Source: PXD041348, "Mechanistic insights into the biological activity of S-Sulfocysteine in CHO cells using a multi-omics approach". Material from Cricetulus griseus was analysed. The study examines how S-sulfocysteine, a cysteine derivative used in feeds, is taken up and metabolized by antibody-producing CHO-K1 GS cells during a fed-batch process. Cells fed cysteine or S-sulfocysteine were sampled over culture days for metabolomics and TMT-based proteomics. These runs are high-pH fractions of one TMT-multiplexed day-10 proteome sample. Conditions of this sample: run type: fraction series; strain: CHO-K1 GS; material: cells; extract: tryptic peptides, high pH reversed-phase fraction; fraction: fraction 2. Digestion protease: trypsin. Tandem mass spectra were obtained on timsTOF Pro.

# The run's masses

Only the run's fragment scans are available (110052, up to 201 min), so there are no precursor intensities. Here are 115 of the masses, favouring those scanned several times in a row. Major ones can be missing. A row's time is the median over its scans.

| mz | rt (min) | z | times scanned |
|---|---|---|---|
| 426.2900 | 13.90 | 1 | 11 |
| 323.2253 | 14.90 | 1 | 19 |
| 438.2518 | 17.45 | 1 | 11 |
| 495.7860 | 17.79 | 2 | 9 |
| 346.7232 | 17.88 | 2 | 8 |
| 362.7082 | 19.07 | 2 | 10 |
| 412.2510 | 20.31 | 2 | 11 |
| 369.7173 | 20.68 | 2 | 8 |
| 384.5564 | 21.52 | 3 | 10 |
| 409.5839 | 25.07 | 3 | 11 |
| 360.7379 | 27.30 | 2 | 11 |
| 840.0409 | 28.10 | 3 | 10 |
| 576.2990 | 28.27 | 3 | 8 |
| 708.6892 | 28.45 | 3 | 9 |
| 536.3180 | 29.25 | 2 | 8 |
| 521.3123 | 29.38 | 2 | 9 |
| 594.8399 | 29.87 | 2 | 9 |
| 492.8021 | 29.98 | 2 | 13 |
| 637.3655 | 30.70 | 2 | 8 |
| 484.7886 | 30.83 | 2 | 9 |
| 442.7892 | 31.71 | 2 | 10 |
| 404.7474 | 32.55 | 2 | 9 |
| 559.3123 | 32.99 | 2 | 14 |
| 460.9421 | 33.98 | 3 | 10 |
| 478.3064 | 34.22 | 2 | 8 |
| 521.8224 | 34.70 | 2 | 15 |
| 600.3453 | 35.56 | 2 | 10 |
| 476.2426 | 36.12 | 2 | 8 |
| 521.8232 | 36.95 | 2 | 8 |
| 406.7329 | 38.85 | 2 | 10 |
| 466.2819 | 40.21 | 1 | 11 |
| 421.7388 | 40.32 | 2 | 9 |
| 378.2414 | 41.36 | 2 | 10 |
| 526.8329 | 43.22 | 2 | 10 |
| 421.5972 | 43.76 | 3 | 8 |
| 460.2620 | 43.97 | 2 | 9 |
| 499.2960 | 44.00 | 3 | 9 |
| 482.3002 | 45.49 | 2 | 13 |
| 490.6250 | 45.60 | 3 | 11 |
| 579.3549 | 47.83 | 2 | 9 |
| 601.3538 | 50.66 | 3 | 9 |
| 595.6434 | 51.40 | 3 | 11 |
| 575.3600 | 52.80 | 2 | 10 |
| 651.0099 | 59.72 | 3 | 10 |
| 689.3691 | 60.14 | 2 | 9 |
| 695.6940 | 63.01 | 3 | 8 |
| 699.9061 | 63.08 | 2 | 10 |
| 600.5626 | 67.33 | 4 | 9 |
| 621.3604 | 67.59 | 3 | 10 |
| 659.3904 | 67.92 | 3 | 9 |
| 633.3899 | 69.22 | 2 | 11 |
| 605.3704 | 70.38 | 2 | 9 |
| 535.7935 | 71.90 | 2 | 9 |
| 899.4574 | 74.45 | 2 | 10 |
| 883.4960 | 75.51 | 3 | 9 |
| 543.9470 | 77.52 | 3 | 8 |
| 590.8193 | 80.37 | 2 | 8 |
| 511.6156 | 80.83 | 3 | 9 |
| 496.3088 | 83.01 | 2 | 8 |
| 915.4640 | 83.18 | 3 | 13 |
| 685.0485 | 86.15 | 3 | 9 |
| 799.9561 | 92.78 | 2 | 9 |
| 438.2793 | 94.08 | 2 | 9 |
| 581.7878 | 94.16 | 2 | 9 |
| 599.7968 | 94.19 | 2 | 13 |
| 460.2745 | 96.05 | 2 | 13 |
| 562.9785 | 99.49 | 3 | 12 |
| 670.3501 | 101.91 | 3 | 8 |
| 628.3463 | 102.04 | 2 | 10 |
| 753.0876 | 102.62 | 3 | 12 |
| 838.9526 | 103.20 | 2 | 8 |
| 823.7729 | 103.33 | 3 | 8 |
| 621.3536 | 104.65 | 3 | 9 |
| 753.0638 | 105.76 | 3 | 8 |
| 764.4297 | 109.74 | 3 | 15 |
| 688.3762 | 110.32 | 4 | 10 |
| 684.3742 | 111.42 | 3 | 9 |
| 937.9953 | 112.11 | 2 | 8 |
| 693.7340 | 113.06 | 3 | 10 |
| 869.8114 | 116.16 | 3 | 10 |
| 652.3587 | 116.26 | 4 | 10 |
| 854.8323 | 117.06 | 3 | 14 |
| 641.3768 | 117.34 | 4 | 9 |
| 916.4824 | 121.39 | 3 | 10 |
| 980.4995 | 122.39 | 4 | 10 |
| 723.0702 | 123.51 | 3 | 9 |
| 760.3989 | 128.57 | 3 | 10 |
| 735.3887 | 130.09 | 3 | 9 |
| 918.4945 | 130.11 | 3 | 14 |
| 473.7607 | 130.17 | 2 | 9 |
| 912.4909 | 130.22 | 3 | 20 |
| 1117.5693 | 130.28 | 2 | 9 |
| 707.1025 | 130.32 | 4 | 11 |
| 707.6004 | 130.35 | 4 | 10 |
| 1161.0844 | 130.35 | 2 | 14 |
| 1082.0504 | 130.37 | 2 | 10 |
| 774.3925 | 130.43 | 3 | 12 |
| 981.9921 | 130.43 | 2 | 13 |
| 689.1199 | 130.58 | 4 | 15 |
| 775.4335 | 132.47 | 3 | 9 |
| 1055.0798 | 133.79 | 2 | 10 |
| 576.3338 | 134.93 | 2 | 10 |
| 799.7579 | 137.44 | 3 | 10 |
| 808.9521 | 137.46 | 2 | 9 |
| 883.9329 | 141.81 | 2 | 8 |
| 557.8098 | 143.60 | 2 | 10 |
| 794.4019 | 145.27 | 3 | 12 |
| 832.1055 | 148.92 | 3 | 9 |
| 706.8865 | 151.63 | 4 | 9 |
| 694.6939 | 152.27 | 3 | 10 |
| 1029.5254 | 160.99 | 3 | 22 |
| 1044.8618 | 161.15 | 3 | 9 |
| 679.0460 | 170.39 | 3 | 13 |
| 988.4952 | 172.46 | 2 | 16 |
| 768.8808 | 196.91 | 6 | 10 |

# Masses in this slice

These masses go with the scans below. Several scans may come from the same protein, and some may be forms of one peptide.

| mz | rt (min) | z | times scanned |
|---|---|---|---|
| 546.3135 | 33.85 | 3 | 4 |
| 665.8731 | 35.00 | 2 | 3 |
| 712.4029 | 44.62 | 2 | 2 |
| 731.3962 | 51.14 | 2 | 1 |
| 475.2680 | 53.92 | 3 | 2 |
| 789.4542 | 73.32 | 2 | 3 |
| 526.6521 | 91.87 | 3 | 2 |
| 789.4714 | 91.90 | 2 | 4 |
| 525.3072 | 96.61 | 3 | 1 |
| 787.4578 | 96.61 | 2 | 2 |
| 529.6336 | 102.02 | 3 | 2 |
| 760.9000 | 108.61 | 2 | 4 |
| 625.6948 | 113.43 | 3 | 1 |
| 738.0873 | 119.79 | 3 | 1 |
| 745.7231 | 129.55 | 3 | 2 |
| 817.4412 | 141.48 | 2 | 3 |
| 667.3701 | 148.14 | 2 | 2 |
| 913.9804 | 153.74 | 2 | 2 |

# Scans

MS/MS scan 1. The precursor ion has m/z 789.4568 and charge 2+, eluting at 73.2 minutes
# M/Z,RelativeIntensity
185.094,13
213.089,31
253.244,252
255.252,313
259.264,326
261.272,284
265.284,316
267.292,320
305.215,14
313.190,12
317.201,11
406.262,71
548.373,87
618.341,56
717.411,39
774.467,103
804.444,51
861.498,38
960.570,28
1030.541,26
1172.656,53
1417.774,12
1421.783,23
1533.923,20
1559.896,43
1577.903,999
Interpreted peaks: 548.37 [y2+]; 774.47 [y4+]; 861.50 [y5+]; 960.57 [y6+]; 1172.66 [y8+]; 406.26 [b1+]; 618.34 [b3+]; 717.41 [b4+]; 804.44 [b5+]; 1030.54 [b7+]; 1577.90 [prec+]; 305.22 [tag ion]
Possible sequences: {"[TMTpro]-TPDVSPEPK[TMTpro]": "high"}

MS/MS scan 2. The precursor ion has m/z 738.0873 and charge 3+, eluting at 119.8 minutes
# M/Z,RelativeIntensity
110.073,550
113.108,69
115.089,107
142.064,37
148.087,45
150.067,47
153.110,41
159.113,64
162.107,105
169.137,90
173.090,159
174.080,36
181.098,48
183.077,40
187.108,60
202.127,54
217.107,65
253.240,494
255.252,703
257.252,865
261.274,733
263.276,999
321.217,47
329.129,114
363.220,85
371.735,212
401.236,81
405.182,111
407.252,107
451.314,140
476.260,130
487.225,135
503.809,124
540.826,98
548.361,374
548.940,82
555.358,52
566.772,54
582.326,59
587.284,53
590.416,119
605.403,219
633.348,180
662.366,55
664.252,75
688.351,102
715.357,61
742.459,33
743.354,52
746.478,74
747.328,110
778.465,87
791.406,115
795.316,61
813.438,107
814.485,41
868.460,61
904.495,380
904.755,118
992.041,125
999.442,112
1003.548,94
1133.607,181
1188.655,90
Interpreted peaks: 451.31 [y1+]; 605.40 [y3+]; 742.46 [y4+]; 371.74 [y4++]; 407.25 [y5++]; 540.83 [y8++]; 662.37 [b3+]; 791.41 [b4+]; 904.50 [b5+]; 1003.55 [b6+]; 363.22 [y4-NH3++]; 476.26 [int. PVAAH]; 110.07 [immonium H]
Possible sequences: {"[TMTpro]-DIEELVEPVAAHGPK[TMTpro]": "high"}

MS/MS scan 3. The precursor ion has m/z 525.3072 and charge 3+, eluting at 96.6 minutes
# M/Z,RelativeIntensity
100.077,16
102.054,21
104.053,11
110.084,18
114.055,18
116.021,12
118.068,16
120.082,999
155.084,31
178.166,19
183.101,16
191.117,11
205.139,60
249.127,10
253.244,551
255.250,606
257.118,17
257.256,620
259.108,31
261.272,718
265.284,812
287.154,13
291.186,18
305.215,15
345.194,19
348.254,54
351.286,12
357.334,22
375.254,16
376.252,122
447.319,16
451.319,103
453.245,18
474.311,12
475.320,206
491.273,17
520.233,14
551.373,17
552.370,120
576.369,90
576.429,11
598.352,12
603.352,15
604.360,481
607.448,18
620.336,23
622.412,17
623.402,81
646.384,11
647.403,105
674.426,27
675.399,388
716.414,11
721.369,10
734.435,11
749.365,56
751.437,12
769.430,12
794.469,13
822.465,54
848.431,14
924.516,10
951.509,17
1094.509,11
Interpreted peaks: 451.32 [y1+]; 552.37 [y2+]; 623.40 [y3+]; 376.25 [b1+]; 475.32 [b2+]; 604.36 [b3+]; 675.40 [b4+]; 822.47 [b5+]; 951.51 [b6+]; 734.44 [y4-H2O+]; 348.25 [a1+]; 447.32 [a2+]; 576.37 [a3+]; 647.40 [a4+]; 794.47 [a5+]; 102.05 [immonium E]; 120.08 [immonium F]; 305.22 [tag ion]
Possible sequences: {"[TMTpro]-AVEAFEATK[TMTpro]": "high"}

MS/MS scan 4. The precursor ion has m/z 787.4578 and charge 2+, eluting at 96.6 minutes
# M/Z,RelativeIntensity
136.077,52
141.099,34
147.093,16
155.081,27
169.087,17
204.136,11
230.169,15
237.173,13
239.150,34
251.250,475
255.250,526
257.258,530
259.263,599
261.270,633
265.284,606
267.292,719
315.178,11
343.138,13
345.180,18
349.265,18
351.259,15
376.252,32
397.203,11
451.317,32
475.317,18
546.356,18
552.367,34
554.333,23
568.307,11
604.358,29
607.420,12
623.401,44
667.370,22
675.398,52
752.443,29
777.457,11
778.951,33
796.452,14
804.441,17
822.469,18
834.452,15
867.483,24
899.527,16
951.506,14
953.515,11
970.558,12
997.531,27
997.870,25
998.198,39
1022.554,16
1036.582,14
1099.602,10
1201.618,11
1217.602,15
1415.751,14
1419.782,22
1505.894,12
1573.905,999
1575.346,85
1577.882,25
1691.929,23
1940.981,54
Same neutral mass as scan 3, in a different charge state and at about the same time. Recurring here: that scan's b2+, b3+, b4+, b5+, b6+, y1+, y2+ and y3+.
Interpreted peaks: 451.32 [y1+]; 552.37 [y2+]; 623.40 [y3+]; 752.44 [y4+]; 899.53 [y5+]; 970.56 [y6+]; 1099.60 [y7+]; 376.25 [b1+]; 475.32 [b2+]; 604.36 [b3+]; 675.40 [b4+]; 822.47 [b5+]; 951.51 [b6+]; 1022.55 [b7+]; 953.52 [y6-NH3+]; 778.95 [prec-NH3++]; 1573.91 [prec+]
Possible sequences: {"[TMTpro]-AVEAFEATK[TMTpro]": "fairly high"}

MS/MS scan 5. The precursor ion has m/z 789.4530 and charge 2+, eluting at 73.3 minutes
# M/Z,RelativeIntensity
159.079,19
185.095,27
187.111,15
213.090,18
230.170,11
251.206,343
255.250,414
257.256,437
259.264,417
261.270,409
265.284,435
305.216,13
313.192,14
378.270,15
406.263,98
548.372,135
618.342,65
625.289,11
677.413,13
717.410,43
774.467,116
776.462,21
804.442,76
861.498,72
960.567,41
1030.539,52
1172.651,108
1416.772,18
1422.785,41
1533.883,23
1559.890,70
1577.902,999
Same precursor as scan 1 and at about the same time. Shared peaks include scan 1's b4+, b5+, b7+, y2+, y4+, y5+, y6+ and y8+.
Interpreted peaks: 548.37 [y2+]; 677.41 [y3+]; 774.47 [y4+]; 861.50 [y5+]; 960.57 [y6+]; 1172.65 [y8+]; 406.26 [b1+]; 618.34 [b3+]; 717.41 [b4+]; 804.44 [b5+]; 1030.54 [b7+]; 378.27 [a1+]; 1577.90 [prec+]; 305.22 [tag ion]
Possible sequences: {"[TMTpro]-TPDVSPEPK[TMTpro]": "high"}

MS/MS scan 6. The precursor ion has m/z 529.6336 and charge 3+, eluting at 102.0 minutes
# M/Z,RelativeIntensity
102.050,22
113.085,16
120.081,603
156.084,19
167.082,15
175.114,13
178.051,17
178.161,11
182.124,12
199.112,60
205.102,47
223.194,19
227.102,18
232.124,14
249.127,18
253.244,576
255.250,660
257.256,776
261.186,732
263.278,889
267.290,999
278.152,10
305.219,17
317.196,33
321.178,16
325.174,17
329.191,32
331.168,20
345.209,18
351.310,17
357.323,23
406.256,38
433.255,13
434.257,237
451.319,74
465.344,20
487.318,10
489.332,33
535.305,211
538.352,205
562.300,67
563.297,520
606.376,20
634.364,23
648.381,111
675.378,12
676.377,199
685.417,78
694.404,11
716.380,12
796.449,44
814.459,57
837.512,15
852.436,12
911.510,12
Interpreted peaks: 451.32 [y1+]; 538.35 [y2+]; 685.42 [y3+]; 814.46 [y4+]; 911.51 [y5+]; 434.26 [b1+]; 563.30 [b2+]; 676.38 [b3+]; 796.45 [y4-H2O+]; 406.26 [a1+]; 535.31 [a2+]; 648.38 [a3+]; 120.08 [immonium F]
Possible sequences: {"[TMTpro]-EEIPEFSK[TMTpro]": "high"}

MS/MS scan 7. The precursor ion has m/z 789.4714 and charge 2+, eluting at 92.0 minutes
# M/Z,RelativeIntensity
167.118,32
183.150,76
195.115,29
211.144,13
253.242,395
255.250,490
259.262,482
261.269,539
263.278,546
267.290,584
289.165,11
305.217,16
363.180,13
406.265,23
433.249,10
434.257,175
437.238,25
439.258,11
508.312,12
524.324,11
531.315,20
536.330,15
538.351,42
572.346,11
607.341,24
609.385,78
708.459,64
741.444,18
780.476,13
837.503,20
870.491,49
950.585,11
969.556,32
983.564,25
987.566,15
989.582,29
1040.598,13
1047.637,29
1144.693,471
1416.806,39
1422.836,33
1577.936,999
Interpreted peaks: 538.35 [y2+]; 609.39 [y3+]; 708.46 [y4+]; 837.50 [y5+]; 950.59 [y6+]; 1047.64 [y7+]; 524.32 [y7++]; 1144.69 [y8+]; 434.26 [b1+]; 531.32 [b2+]; 741.44 [b4+]; 870.49 [b5+]; 969.56 [b6+]; 1040.60 [b7+]; 406.27 [a1+]; 780.48 [prec-H2O++]; 1577.94 [prec+]; 305.22 [tag ion]
Possible sequences: {"[TMTpro]-EPPLEVASK[TMTpro]": "high"}

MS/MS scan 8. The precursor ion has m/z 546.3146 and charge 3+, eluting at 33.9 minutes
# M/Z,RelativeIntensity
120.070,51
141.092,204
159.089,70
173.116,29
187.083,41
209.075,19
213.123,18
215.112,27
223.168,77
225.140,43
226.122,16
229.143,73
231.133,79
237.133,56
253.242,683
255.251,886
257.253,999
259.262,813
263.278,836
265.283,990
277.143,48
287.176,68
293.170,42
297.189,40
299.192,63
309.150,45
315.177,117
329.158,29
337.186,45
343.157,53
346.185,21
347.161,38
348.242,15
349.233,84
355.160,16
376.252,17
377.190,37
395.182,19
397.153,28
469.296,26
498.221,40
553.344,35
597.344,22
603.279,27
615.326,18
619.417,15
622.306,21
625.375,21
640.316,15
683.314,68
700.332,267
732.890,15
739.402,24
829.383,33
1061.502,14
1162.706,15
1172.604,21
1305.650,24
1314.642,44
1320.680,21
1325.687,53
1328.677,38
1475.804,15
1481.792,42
Interpreted peaks: 346.19 [y3+]; 603.28 [y6+]; 700.33 [y7+]; 829.38 [y8+]; 376.25 [b1+]; 469.30 [b3++]; 553.34 [b5++]; 1162.71 [b6+]; 215.11 [y2-NH3+]; 329.16 [y3-NH3+]; 683.31 [y7-NH3+]
Possible sequences: {"[TMTpro]-AK[TMTpro]EPAGENGR": "fairly high"}

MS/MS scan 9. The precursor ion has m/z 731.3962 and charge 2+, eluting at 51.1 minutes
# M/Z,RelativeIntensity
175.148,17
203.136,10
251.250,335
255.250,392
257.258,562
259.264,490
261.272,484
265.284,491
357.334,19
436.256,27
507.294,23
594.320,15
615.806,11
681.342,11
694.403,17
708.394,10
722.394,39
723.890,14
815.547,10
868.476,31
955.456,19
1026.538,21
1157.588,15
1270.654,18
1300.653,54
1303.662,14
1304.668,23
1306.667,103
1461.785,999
Interpreted peaks: 694.40 [y4+]; 868.48 [y6+]; 1026.54 [y8+]; 436.26 [b1+]; 507.29 [b2+]; 594.32 [b3+]; 722.39 [prec-H2O++]; 1461.79 [prec+]
Possible sequences: {"[TMTpro]-MASSSGEGK[TMTpro]": "fairly high"}

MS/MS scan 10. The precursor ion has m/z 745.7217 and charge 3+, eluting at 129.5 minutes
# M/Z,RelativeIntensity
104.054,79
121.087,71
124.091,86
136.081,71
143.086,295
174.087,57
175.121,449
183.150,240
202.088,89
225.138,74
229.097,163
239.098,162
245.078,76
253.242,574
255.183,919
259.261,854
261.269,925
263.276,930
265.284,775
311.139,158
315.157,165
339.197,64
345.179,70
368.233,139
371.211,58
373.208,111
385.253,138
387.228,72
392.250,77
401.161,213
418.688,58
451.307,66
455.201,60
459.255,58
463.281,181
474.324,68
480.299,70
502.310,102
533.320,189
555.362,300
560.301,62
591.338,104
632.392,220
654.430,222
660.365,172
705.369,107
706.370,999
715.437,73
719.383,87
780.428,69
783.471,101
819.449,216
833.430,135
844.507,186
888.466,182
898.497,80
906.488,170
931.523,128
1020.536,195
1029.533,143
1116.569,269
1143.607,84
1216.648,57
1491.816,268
Interpreted peaks: 175.12 [y1+]; 385.25 [y3+]; 555.36 [y5+]; 654.43 [y6+]; 783.47 [y7+]; 898.50 [y8+]; 1029.53 [y9+]; 1116.57 [y10+]; 392.25 [b1+]; 463.28 [b2+]; 591.34 [b3+]; 706.37 [b4+]; 819.45 [b5+]; 906.49 [b6+]; 1020.54 [b7+]; 368.23 [y3-NH3+]; 888.47 [b6-H2O+]; 104.05 [immonium M]
Possible sequences: {"[TMTpro]-SAQDLSNVSMDEVGIPLR": "high"}

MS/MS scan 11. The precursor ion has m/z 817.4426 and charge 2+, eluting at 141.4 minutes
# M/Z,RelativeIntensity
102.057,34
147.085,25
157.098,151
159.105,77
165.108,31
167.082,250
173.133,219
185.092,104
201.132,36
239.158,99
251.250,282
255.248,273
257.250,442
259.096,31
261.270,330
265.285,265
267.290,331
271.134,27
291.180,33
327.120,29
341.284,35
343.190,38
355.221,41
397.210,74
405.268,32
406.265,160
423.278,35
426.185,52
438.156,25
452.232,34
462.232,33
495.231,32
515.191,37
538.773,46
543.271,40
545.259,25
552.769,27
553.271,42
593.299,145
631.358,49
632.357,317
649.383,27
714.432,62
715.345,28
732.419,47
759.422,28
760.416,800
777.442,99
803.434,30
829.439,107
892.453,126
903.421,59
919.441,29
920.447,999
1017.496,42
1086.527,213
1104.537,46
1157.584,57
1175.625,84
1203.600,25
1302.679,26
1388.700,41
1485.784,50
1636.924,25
Interpreted peaks: 714.43 [y7+]; 406.27 [b1+]; 632.36 [b3+]; 760.42 [b4+]; 920.45 [b5+]; 1017.50 [b6+]; 1104.54 [b7+]; 1203.60 [b8+]; 1302.68 [b9+]; 903.42 [b5-NH3+]; 1086.53 [b7-H2O+]; 1485.78 [b11-NH3+]; 732.42 [a4+]; 892.45 [a5+]; 515.19 [int. PEQC[Carbamidomethyl]]
Possible sequences: {"[TMTpro]-TPEQC[Carbamidomethyl]PSVVSLL": "high"}

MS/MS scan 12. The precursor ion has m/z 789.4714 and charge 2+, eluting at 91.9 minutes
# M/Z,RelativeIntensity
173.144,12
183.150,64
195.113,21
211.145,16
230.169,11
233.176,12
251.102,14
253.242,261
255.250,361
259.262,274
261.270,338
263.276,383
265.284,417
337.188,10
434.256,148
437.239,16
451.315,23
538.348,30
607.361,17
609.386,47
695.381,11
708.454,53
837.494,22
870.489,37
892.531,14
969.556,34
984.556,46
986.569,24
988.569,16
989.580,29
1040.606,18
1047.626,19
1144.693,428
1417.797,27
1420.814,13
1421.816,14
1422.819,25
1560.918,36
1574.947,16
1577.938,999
Same precursor as scan 7 and at about the same time. Shared peaks include that scan's b6+, b7+, y2+, y3+, y4+, y5+, y7+ and y8+.
Interpreted peaks: 451.32 [y1+]; 538.35 [y2+]; 609.39 [y3+]; 708.45 [y4+]; 837.49 [y5+]; 1047.63 [y7+]; 1144.69 [y8+]; 434.26 [b1+]; 870.49 [b5+]; 969.56 [b6+]; 1040.61 [b7+]; 1577.94 [prec+]
Possible sequences: {"[TMTpro]-EPPLEVASK[TMTpro]": "high"}

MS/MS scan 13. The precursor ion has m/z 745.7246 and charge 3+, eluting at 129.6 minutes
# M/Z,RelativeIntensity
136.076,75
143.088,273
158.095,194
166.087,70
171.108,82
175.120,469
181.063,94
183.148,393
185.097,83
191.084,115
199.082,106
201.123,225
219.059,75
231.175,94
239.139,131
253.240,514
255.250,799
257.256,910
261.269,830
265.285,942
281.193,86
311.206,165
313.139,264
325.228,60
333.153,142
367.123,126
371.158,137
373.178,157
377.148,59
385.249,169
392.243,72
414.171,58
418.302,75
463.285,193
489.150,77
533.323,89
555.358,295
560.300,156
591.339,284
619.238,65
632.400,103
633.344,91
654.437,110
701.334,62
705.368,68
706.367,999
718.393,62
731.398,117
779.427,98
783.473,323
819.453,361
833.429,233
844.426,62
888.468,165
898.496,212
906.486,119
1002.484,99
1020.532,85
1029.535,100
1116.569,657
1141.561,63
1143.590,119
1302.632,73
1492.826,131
Same precursor as scan 10 and at about the same time. Shared peaks include that scan's y1+, y3+, y5+, y6+, y7+, y8+, y9+ and y10+.
Interpreted peaks: 175.12 [y1+]; 385.25 [y3+]; 555.36 [y5+]; 654.44 [y6+]; 783.47 [y7+]; 898.50 [y8+]; 1029.54 [y9+]; 1116.57 [y10+]; 392.24 [b1+]; 463.29 [b2+]; 591.34 [b3+]; 706.37 [b4+]; 819.45 [b5+]; 906.49 [b6+]; 1020.53 [b7+]; 158.10 [y1-NH3+]; 888.47 [b6-H2O+]
Possible sequences: {"[TMTpro]-SAQDLSNVSMDEVGIPLR": "high"}

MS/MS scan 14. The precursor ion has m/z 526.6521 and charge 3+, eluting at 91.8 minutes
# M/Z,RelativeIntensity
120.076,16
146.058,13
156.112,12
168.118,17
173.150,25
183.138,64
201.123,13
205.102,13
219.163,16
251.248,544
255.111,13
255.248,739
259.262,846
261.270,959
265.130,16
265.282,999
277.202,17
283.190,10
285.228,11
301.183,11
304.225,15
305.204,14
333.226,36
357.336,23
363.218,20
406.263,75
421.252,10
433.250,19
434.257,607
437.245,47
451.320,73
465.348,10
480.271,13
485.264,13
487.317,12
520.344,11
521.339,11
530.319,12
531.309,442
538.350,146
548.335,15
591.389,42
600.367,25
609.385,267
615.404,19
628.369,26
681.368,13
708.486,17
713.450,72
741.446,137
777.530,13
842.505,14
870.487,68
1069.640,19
The same neutral mass as scan 7, in a different charge state and at about the same time. The peaks in common include that scan's b1+, b2+, b4+, b5+, y2+ and y3+.
Interpreted peaks: 451.32 [y1+]; 538.35 [y2+]; 609.39 [y3+]; 434.26 [b1+]; 531.31 [b2+]; 628.37 [b3+]; 741.45 [b4+]; 870.49 [b5+]; 520.34 [y2-H2O+]; 406.26 [a1+]; 600.37 [a3+]; 713.45 [a4+]
Possible sequences: {"[TMTpro]-EPPLEVASK[TMTpro]": "high"}

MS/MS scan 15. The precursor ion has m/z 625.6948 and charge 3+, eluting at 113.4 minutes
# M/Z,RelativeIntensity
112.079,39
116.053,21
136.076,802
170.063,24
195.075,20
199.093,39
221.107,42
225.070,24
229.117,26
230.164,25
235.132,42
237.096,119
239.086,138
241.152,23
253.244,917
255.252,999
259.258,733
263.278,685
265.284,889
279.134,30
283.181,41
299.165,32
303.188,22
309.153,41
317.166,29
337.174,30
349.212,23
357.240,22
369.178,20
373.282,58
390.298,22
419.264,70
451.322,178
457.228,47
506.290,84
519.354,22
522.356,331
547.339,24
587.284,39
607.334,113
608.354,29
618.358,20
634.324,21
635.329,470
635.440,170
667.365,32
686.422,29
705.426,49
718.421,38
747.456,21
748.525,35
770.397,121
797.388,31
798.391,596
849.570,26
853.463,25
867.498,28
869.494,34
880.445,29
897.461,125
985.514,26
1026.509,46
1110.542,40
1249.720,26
Interpreted peaks: 451.32 [y1+]; 522.36 [y2+]; 635.44 [y3+]; 748.53 [y4+]; 849.57 [y5+]; 419.26 [b1+]; 506.29 [b2+]; 635.33 [b3+]; 798.39 [b4+]; 897.46 [b5+]; 1026.51 [b6+]; 880.45 [b5-NH3+]; 1110.54 [b7-NH3+]; 607.33 [a3+]; 770.40 [a4+]; 136.08 [immonium Y]
Possible sequences: {"[TMTpro]-NSEYVETIIAK[TMTpro]": "high"}

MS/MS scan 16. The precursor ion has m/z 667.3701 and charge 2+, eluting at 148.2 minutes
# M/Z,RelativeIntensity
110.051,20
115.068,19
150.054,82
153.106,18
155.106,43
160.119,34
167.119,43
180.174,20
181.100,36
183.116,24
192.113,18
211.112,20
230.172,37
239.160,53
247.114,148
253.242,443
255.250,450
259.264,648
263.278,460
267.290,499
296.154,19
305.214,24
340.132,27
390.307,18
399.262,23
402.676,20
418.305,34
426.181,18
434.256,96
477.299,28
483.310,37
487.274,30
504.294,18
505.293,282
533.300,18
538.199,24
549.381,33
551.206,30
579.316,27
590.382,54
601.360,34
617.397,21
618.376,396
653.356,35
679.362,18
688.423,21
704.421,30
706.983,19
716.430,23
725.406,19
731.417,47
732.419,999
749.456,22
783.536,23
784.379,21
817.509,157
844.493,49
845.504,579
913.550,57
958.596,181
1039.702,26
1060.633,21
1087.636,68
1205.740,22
Interpreted peaks: 247.11 [y2+]; 434.26 [b1+]; 505.29 [b2+]; 618.38 [b3+]; 732.42 [b4+]; 845.50 [b5+]; 958.60 [b6+]; 1087.64 [b7+]; 477.30 [a2+]; 590.38 [a3+]; 704.42 [a4+]; 817.51 [a5+]; 305.21 [tag ion]
Possible sequences: {"[TMTpro]-EAINLLEPM": "high"}

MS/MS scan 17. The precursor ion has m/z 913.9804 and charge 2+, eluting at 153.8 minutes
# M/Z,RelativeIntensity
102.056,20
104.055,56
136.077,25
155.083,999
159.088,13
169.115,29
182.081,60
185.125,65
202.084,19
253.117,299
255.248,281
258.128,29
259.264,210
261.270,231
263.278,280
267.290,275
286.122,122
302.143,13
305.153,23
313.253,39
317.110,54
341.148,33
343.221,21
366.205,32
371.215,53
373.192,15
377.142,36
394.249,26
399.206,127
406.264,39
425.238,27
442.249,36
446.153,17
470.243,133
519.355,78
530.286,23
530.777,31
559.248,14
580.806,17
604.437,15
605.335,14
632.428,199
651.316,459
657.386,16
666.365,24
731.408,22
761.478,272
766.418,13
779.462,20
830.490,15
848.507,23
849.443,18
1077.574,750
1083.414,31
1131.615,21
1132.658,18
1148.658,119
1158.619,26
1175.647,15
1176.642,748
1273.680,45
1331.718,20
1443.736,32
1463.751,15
Interpreted peaks: 182.08 [y1+]; 253.12 [y2+]; 366.21 [y3+]; 651.32 [y6+]; 406.26 [b1+]; 519.36 [b2+]; 632.43 [b3+]; 761.48 [b4+]; 848.51 [b5+]; 1077.57 [b7+]; 1176.64 [b8+]; 1273.68 [b9+]; 830.49 [b5-H2O+]; 1158.62 [b8-H2O+]; 1443.74 [b11-H2O+]; 604.44 [a3+]; 155.08 [int. PG]; 202.08 [int. SN]; 286.12 [int. PGM]; 317.11 [int. SND]; 373.19 [int. GMLA]; 399.21 [int. PGML]; 446.15 [int. ESND]; 470.24 [int. PGMLA]; 102.06 [immonium E]; 104.06 [immonium M]; 136.08 [immonium Y]
Possible sequences: {"[TMTpro]-TILESNDVPGMLAY": "high"}

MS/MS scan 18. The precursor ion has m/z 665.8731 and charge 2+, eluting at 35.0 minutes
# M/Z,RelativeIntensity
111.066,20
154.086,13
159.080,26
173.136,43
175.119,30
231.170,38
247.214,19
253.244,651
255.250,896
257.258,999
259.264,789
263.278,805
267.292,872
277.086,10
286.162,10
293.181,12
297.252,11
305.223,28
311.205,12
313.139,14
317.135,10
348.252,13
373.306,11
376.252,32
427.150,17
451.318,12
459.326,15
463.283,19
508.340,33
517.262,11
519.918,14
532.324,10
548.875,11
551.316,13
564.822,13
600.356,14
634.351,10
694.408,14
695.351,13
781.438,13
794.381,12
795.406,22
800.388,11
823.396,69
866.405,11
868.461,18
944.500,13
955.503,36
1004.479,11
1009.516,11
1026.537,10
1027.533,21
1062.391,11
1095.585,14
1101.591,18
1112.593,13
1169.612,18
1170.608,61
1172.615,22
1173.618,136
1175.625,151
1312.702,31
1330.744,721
Compared with scan 9, the neutral mass is about 131.05 Da lighter. The peaks in common include scan 9's y4+ and y6+. Shifted by that mass: that scan's b2+ to 376.25 (b1+ here), b3+ to 463.28 (b2+ here).
Interpreted peaks: 451.32 [y1+]; 508.34 [y2+]; 694.41 [y4+]; 781.44 [y5+]; 868.46 [y6+]; 955.50 [y7+]; 376.25 [b1+]; 463.28 [b2+]; 823.40 [b6+]; 348.25 [a1+]; 1330.74 [prec+]
Possible sequences: {"[TMTpro]-ASSSGEGK[TMTpro]": "fairly high"}

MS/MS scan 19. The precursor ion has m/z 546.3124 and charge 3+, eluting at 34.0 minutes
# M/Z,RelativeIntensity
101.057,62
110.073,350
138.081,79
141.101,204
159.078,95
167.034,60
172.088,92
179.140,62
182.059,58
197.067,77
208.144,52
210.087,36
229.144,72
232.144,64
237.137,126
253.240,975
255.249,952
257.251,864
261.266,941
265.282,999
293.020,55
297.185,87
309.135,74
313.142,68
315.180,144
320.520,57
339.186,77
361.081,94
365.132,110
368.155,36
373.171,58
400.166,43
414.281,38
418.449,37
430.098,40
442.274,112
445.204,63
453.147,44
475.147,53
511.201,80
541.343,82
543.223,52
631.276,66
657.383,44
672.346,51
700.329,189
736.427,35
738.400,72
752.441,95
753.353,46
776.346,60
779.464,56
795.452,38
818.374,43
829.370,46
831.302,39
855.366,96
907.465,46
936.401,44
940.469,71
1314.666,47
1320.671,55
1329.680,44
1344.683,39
Interpreted peaks: 232.14 [y2+]; 700.33 [y7+]; 829.37 [y8+]
Possible sequences: {"[TMTpro]-AK[TMTpro]EPAGENGR": "fairly high"}

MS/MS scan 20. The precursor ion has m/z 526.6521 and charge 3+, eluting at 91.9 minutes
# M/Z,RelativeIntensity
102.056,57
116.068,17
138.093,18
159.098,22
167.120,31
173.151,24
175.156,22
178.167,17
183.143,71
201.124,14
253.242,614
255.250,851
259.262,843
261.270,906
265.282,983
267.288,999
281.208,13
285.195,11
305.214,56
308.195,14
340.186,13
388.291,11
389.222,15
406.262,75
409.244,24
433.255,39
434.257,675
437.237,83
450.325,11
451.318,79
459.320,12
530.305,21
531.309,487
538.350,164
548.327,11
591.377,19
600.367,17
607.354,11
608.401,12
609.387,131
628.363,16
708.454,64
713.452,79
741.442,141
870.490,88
The same precursor as scan 14 and at about the same time. Recurring here: that scan's b1+, b2+, b3+, b4+, b5+, y1+, y2+ and y3+.
Interpreted peaks: 451.32 [y1+]; 538.35 [y2+]; 609.39 [y3+]; 708.45 [y4+]; 434.26 [b1+]; 531.31 [b2+]; 628.36 [b3+]; 741.44 [b4+]; 870.49 [b5+]; 591.38 [y3-H2O+]; 406.26 [a1+]; 600.37 [a3+]; 713.45 [a4+]; 308.20 [int. PPL]; 340.19 [int. PLE]; 437.24 [int. PPLE]; 102.06 [immonium E]; 305.21 [tag ion]
Possible sequences: {"[TMTpro]-EPPLEVASK[TMTpro]": "high"}

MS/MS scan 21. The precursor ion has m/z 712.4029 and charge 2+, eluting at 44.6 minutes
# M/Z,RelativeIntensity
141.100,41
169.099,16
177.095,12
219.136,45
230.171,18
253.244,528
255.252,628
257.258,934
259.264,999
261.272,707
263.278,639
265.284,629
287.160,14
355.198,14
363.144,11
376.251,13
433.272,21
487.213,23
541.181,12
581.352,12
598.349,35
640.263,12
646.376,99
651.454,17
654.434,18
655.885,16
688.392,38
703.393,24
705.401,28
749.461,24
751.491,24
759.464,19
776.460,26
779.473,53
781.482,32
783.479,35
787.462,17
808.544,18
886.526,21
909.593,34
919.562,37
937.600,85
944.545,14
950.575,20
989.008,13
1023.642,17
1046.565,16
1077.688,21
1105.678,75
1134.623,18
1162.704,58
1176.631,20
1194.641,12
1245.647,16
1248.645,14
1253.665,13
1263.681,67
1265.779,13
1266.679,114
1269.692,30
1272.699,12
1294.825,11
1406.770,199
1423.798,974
Compared with scan 8, the neutral mass is about 213.13 Da lighter. Recurring here: scan 8's b1+ and b6+. Moved by the same mass: scan 8's y7+ to 487.21 (y5+ here).
Interpreted peaks: 487.21 [y5+]; 376.25 [b1+]; 808.54 [b2+]; 937.60 [b3+]; 1105.68 [b5+]; 1162.70 [b6+]; 646.38 [b7++]; 909.59 [a3+]; 1077.69 [a5+]; 703.39 [prec-H2O++]; 1423.80 [prec+]
Possible sequences: {"[TMTpro]-AK[TMTpro]EPAGEN": "medium"}

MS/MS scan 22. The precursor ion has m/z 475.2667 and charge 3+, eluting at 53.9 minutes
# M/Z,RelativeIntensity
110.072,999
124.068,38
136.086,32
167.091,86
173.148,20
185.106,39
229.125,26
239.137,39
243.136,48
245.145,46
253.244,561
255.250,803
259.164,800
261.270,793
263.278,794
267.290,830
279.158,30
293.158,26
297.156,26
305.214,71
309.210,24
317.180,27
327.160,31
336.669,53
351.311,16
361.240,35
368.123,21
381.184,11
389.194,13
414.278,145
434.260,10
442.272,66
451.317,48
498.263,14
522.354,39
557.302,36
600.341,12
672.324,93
Interpreted peaks: 451.32 [y1+]; 522.35 [y2+]; 442.27 [b1+]; 557.30 [b2+]; 279.16 [b2++]; 672.32 [b3+]; 336.67 [b3++]; 414.28 [a1+]; 110.07 [immonium H]; 305.21 [tag ion]
Possible sequences: {"[TMTpro]-HDDVMAK[TMTpro]": "fairly high"}

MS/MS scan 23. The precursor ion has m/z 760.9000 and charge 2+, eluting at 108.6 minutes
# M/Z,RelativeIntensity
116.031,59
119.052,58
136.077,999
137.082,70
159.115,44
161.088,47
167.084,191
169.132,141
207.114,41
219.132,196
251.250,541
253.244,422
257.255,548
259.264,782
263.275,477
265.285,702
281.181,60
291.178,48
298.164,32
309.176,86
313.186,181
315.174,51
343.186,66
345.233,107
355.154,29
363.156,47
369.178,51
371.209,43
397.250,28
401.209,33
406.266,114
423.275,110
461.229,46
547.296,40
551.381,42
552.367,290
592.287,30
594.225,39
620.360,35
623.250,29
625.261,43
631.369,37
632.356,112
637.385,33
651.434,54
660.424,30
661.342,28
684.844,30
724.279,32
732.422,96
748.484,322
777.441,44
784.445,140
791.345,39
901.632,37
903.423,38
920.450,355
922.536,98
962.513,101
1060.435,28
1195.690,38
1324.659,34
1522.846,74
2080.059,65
Interpreted peaks: 219.13 [y2+]; 406.27 [b1+]; 632.36 [b3+]; 920.45 [b5+]; 903.42 [b5-NH3+]
Possible sequences: {"[TMTpro]-TPEQC[Carbamidomethyl]PSVVSL": "very low"}

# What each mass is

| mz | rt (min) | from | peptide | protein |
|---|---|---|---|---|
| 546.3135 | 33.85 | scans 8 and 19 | [TMTpro]-AK[TMTpro]EPAGENGR | NADPH--hemoprotein reductase (A0A061I6Y1) |
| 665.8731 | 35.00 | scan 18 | [TMTpro]-ASSSGEGK[TMTpro] | NADPH--hemoprotein reductase (A0A061I6Y1) |
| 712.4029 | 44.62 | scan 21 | [TMTpro]-AK[TMTpro]EPAGEN (uncertain) | NADPH--hemoprotein reductase (A0A061I6Y1), if the peptide is right |
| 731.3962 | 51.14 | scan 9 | [TMTpro]-MASSSGEGK[TMTpro] | NADPH--hemoprotein reductase (A0A061I6Y1) |
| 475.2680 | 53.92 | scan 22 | [TMTpro]-HDDVMAK[TMTpro] | 26S proteasome non-ATPase regulatory subunit 1 (A0A8C2MWM2) |
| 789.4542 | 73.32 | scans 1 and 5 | [TMTpro]-TPDVSPEPK[TMTpro] | 26S proteasome non-ATPase regulatory subunit 1 (A0A8C2MWM2) |
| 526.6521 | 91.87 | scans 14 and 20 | [TMTpro]-EPPLEVASK[TMTpro] | Sord |
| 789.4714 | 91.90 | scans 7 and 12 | [TMTpro]-EPPLEVASK[TMTpro] | Sord |
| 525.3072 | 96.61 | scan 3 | [TMTpro]-AVEAFEATK[TMTpro] | Sord |
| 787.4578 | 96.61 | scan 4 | [TMTpro]-AVEAFEATK[TMTpro] | Sord |
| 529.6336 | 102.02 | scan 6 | [TMTpro]-EEIPEFSK[TMTpro] | NADPH--hemoprotein reductase (A0A061I6Y1) |
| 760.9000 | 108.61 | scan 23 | [TMTpro]-TPEQC[Carbamidomethyl]PSVVSL (only a guess) | 26S proteasome non-ATPase regulatory subunit 1 (A0A8C2MWM2), if the peptide is right |
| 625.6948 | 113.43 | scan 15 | [TMTpro]-NSEYVETIIAK[TMTpro] | 26S proteasome non-ATPase regulatory subunit 1 (A0A8C2MWM2) |
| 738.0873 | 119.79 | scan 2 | [TMTpro]-DIEELVEPVAAHGPK[TMTpro] | 26S proteasome non-ATPase regulatory subunit 1 (A0A8C2MWM2) |
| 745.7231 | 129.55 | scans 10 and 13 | [TMTpro]-SAQDLSNVSMDEVGIPLR | Sorbs1 |
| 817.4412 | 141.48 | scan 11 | [TMTpro]-TPEQC[Carbamidomethyl]PSVVSLL | 26S proteasome non-ATPase regulatory subunit 1 (A0A8C2MWM2) |
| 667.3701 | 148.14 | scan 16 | [TMTpro]-EAINLLEPM | 26S proteasome non-ATPase regulatory subunit 1 (A0A8C2MWM2) |
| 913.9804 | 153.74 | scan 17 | [TMTpro]-TILESNDVPGMLAY | 26S proteasome non-ATPase regulatory subunit 1 (A0A8C2MWM2) |

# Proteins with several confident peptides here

- Scans 1, 2, 5, 11, 15, 16, 17 and 22: 7 peptides of 26S proteasome non-ATPase regulatory subunit 1 (LOC100760261, A0A8C2MWM2). These scans cover residues 93-103, 166-179, 311-319, 629-640, 667-675, 721-727 and 920-934 of its 953 residues. Scan 23 may belong here too.
- Scans 3, 4, 7, 12, 14 and 20: 2 peptides of Sorbitol dehydrogenase (Sord, G3H0S4). These scans cover residues 227-235 and 331-339 of its 357 residues.
- Scans 6, 8, 9, 18 and 19: 4 peptides of NADPH--hemoprotein reductase (H671_4g12242, A0A061I6Y1). These scans cover residues 239-246, 595-603 and 686-695 of its 801 residues. Scan 21 may belong here too.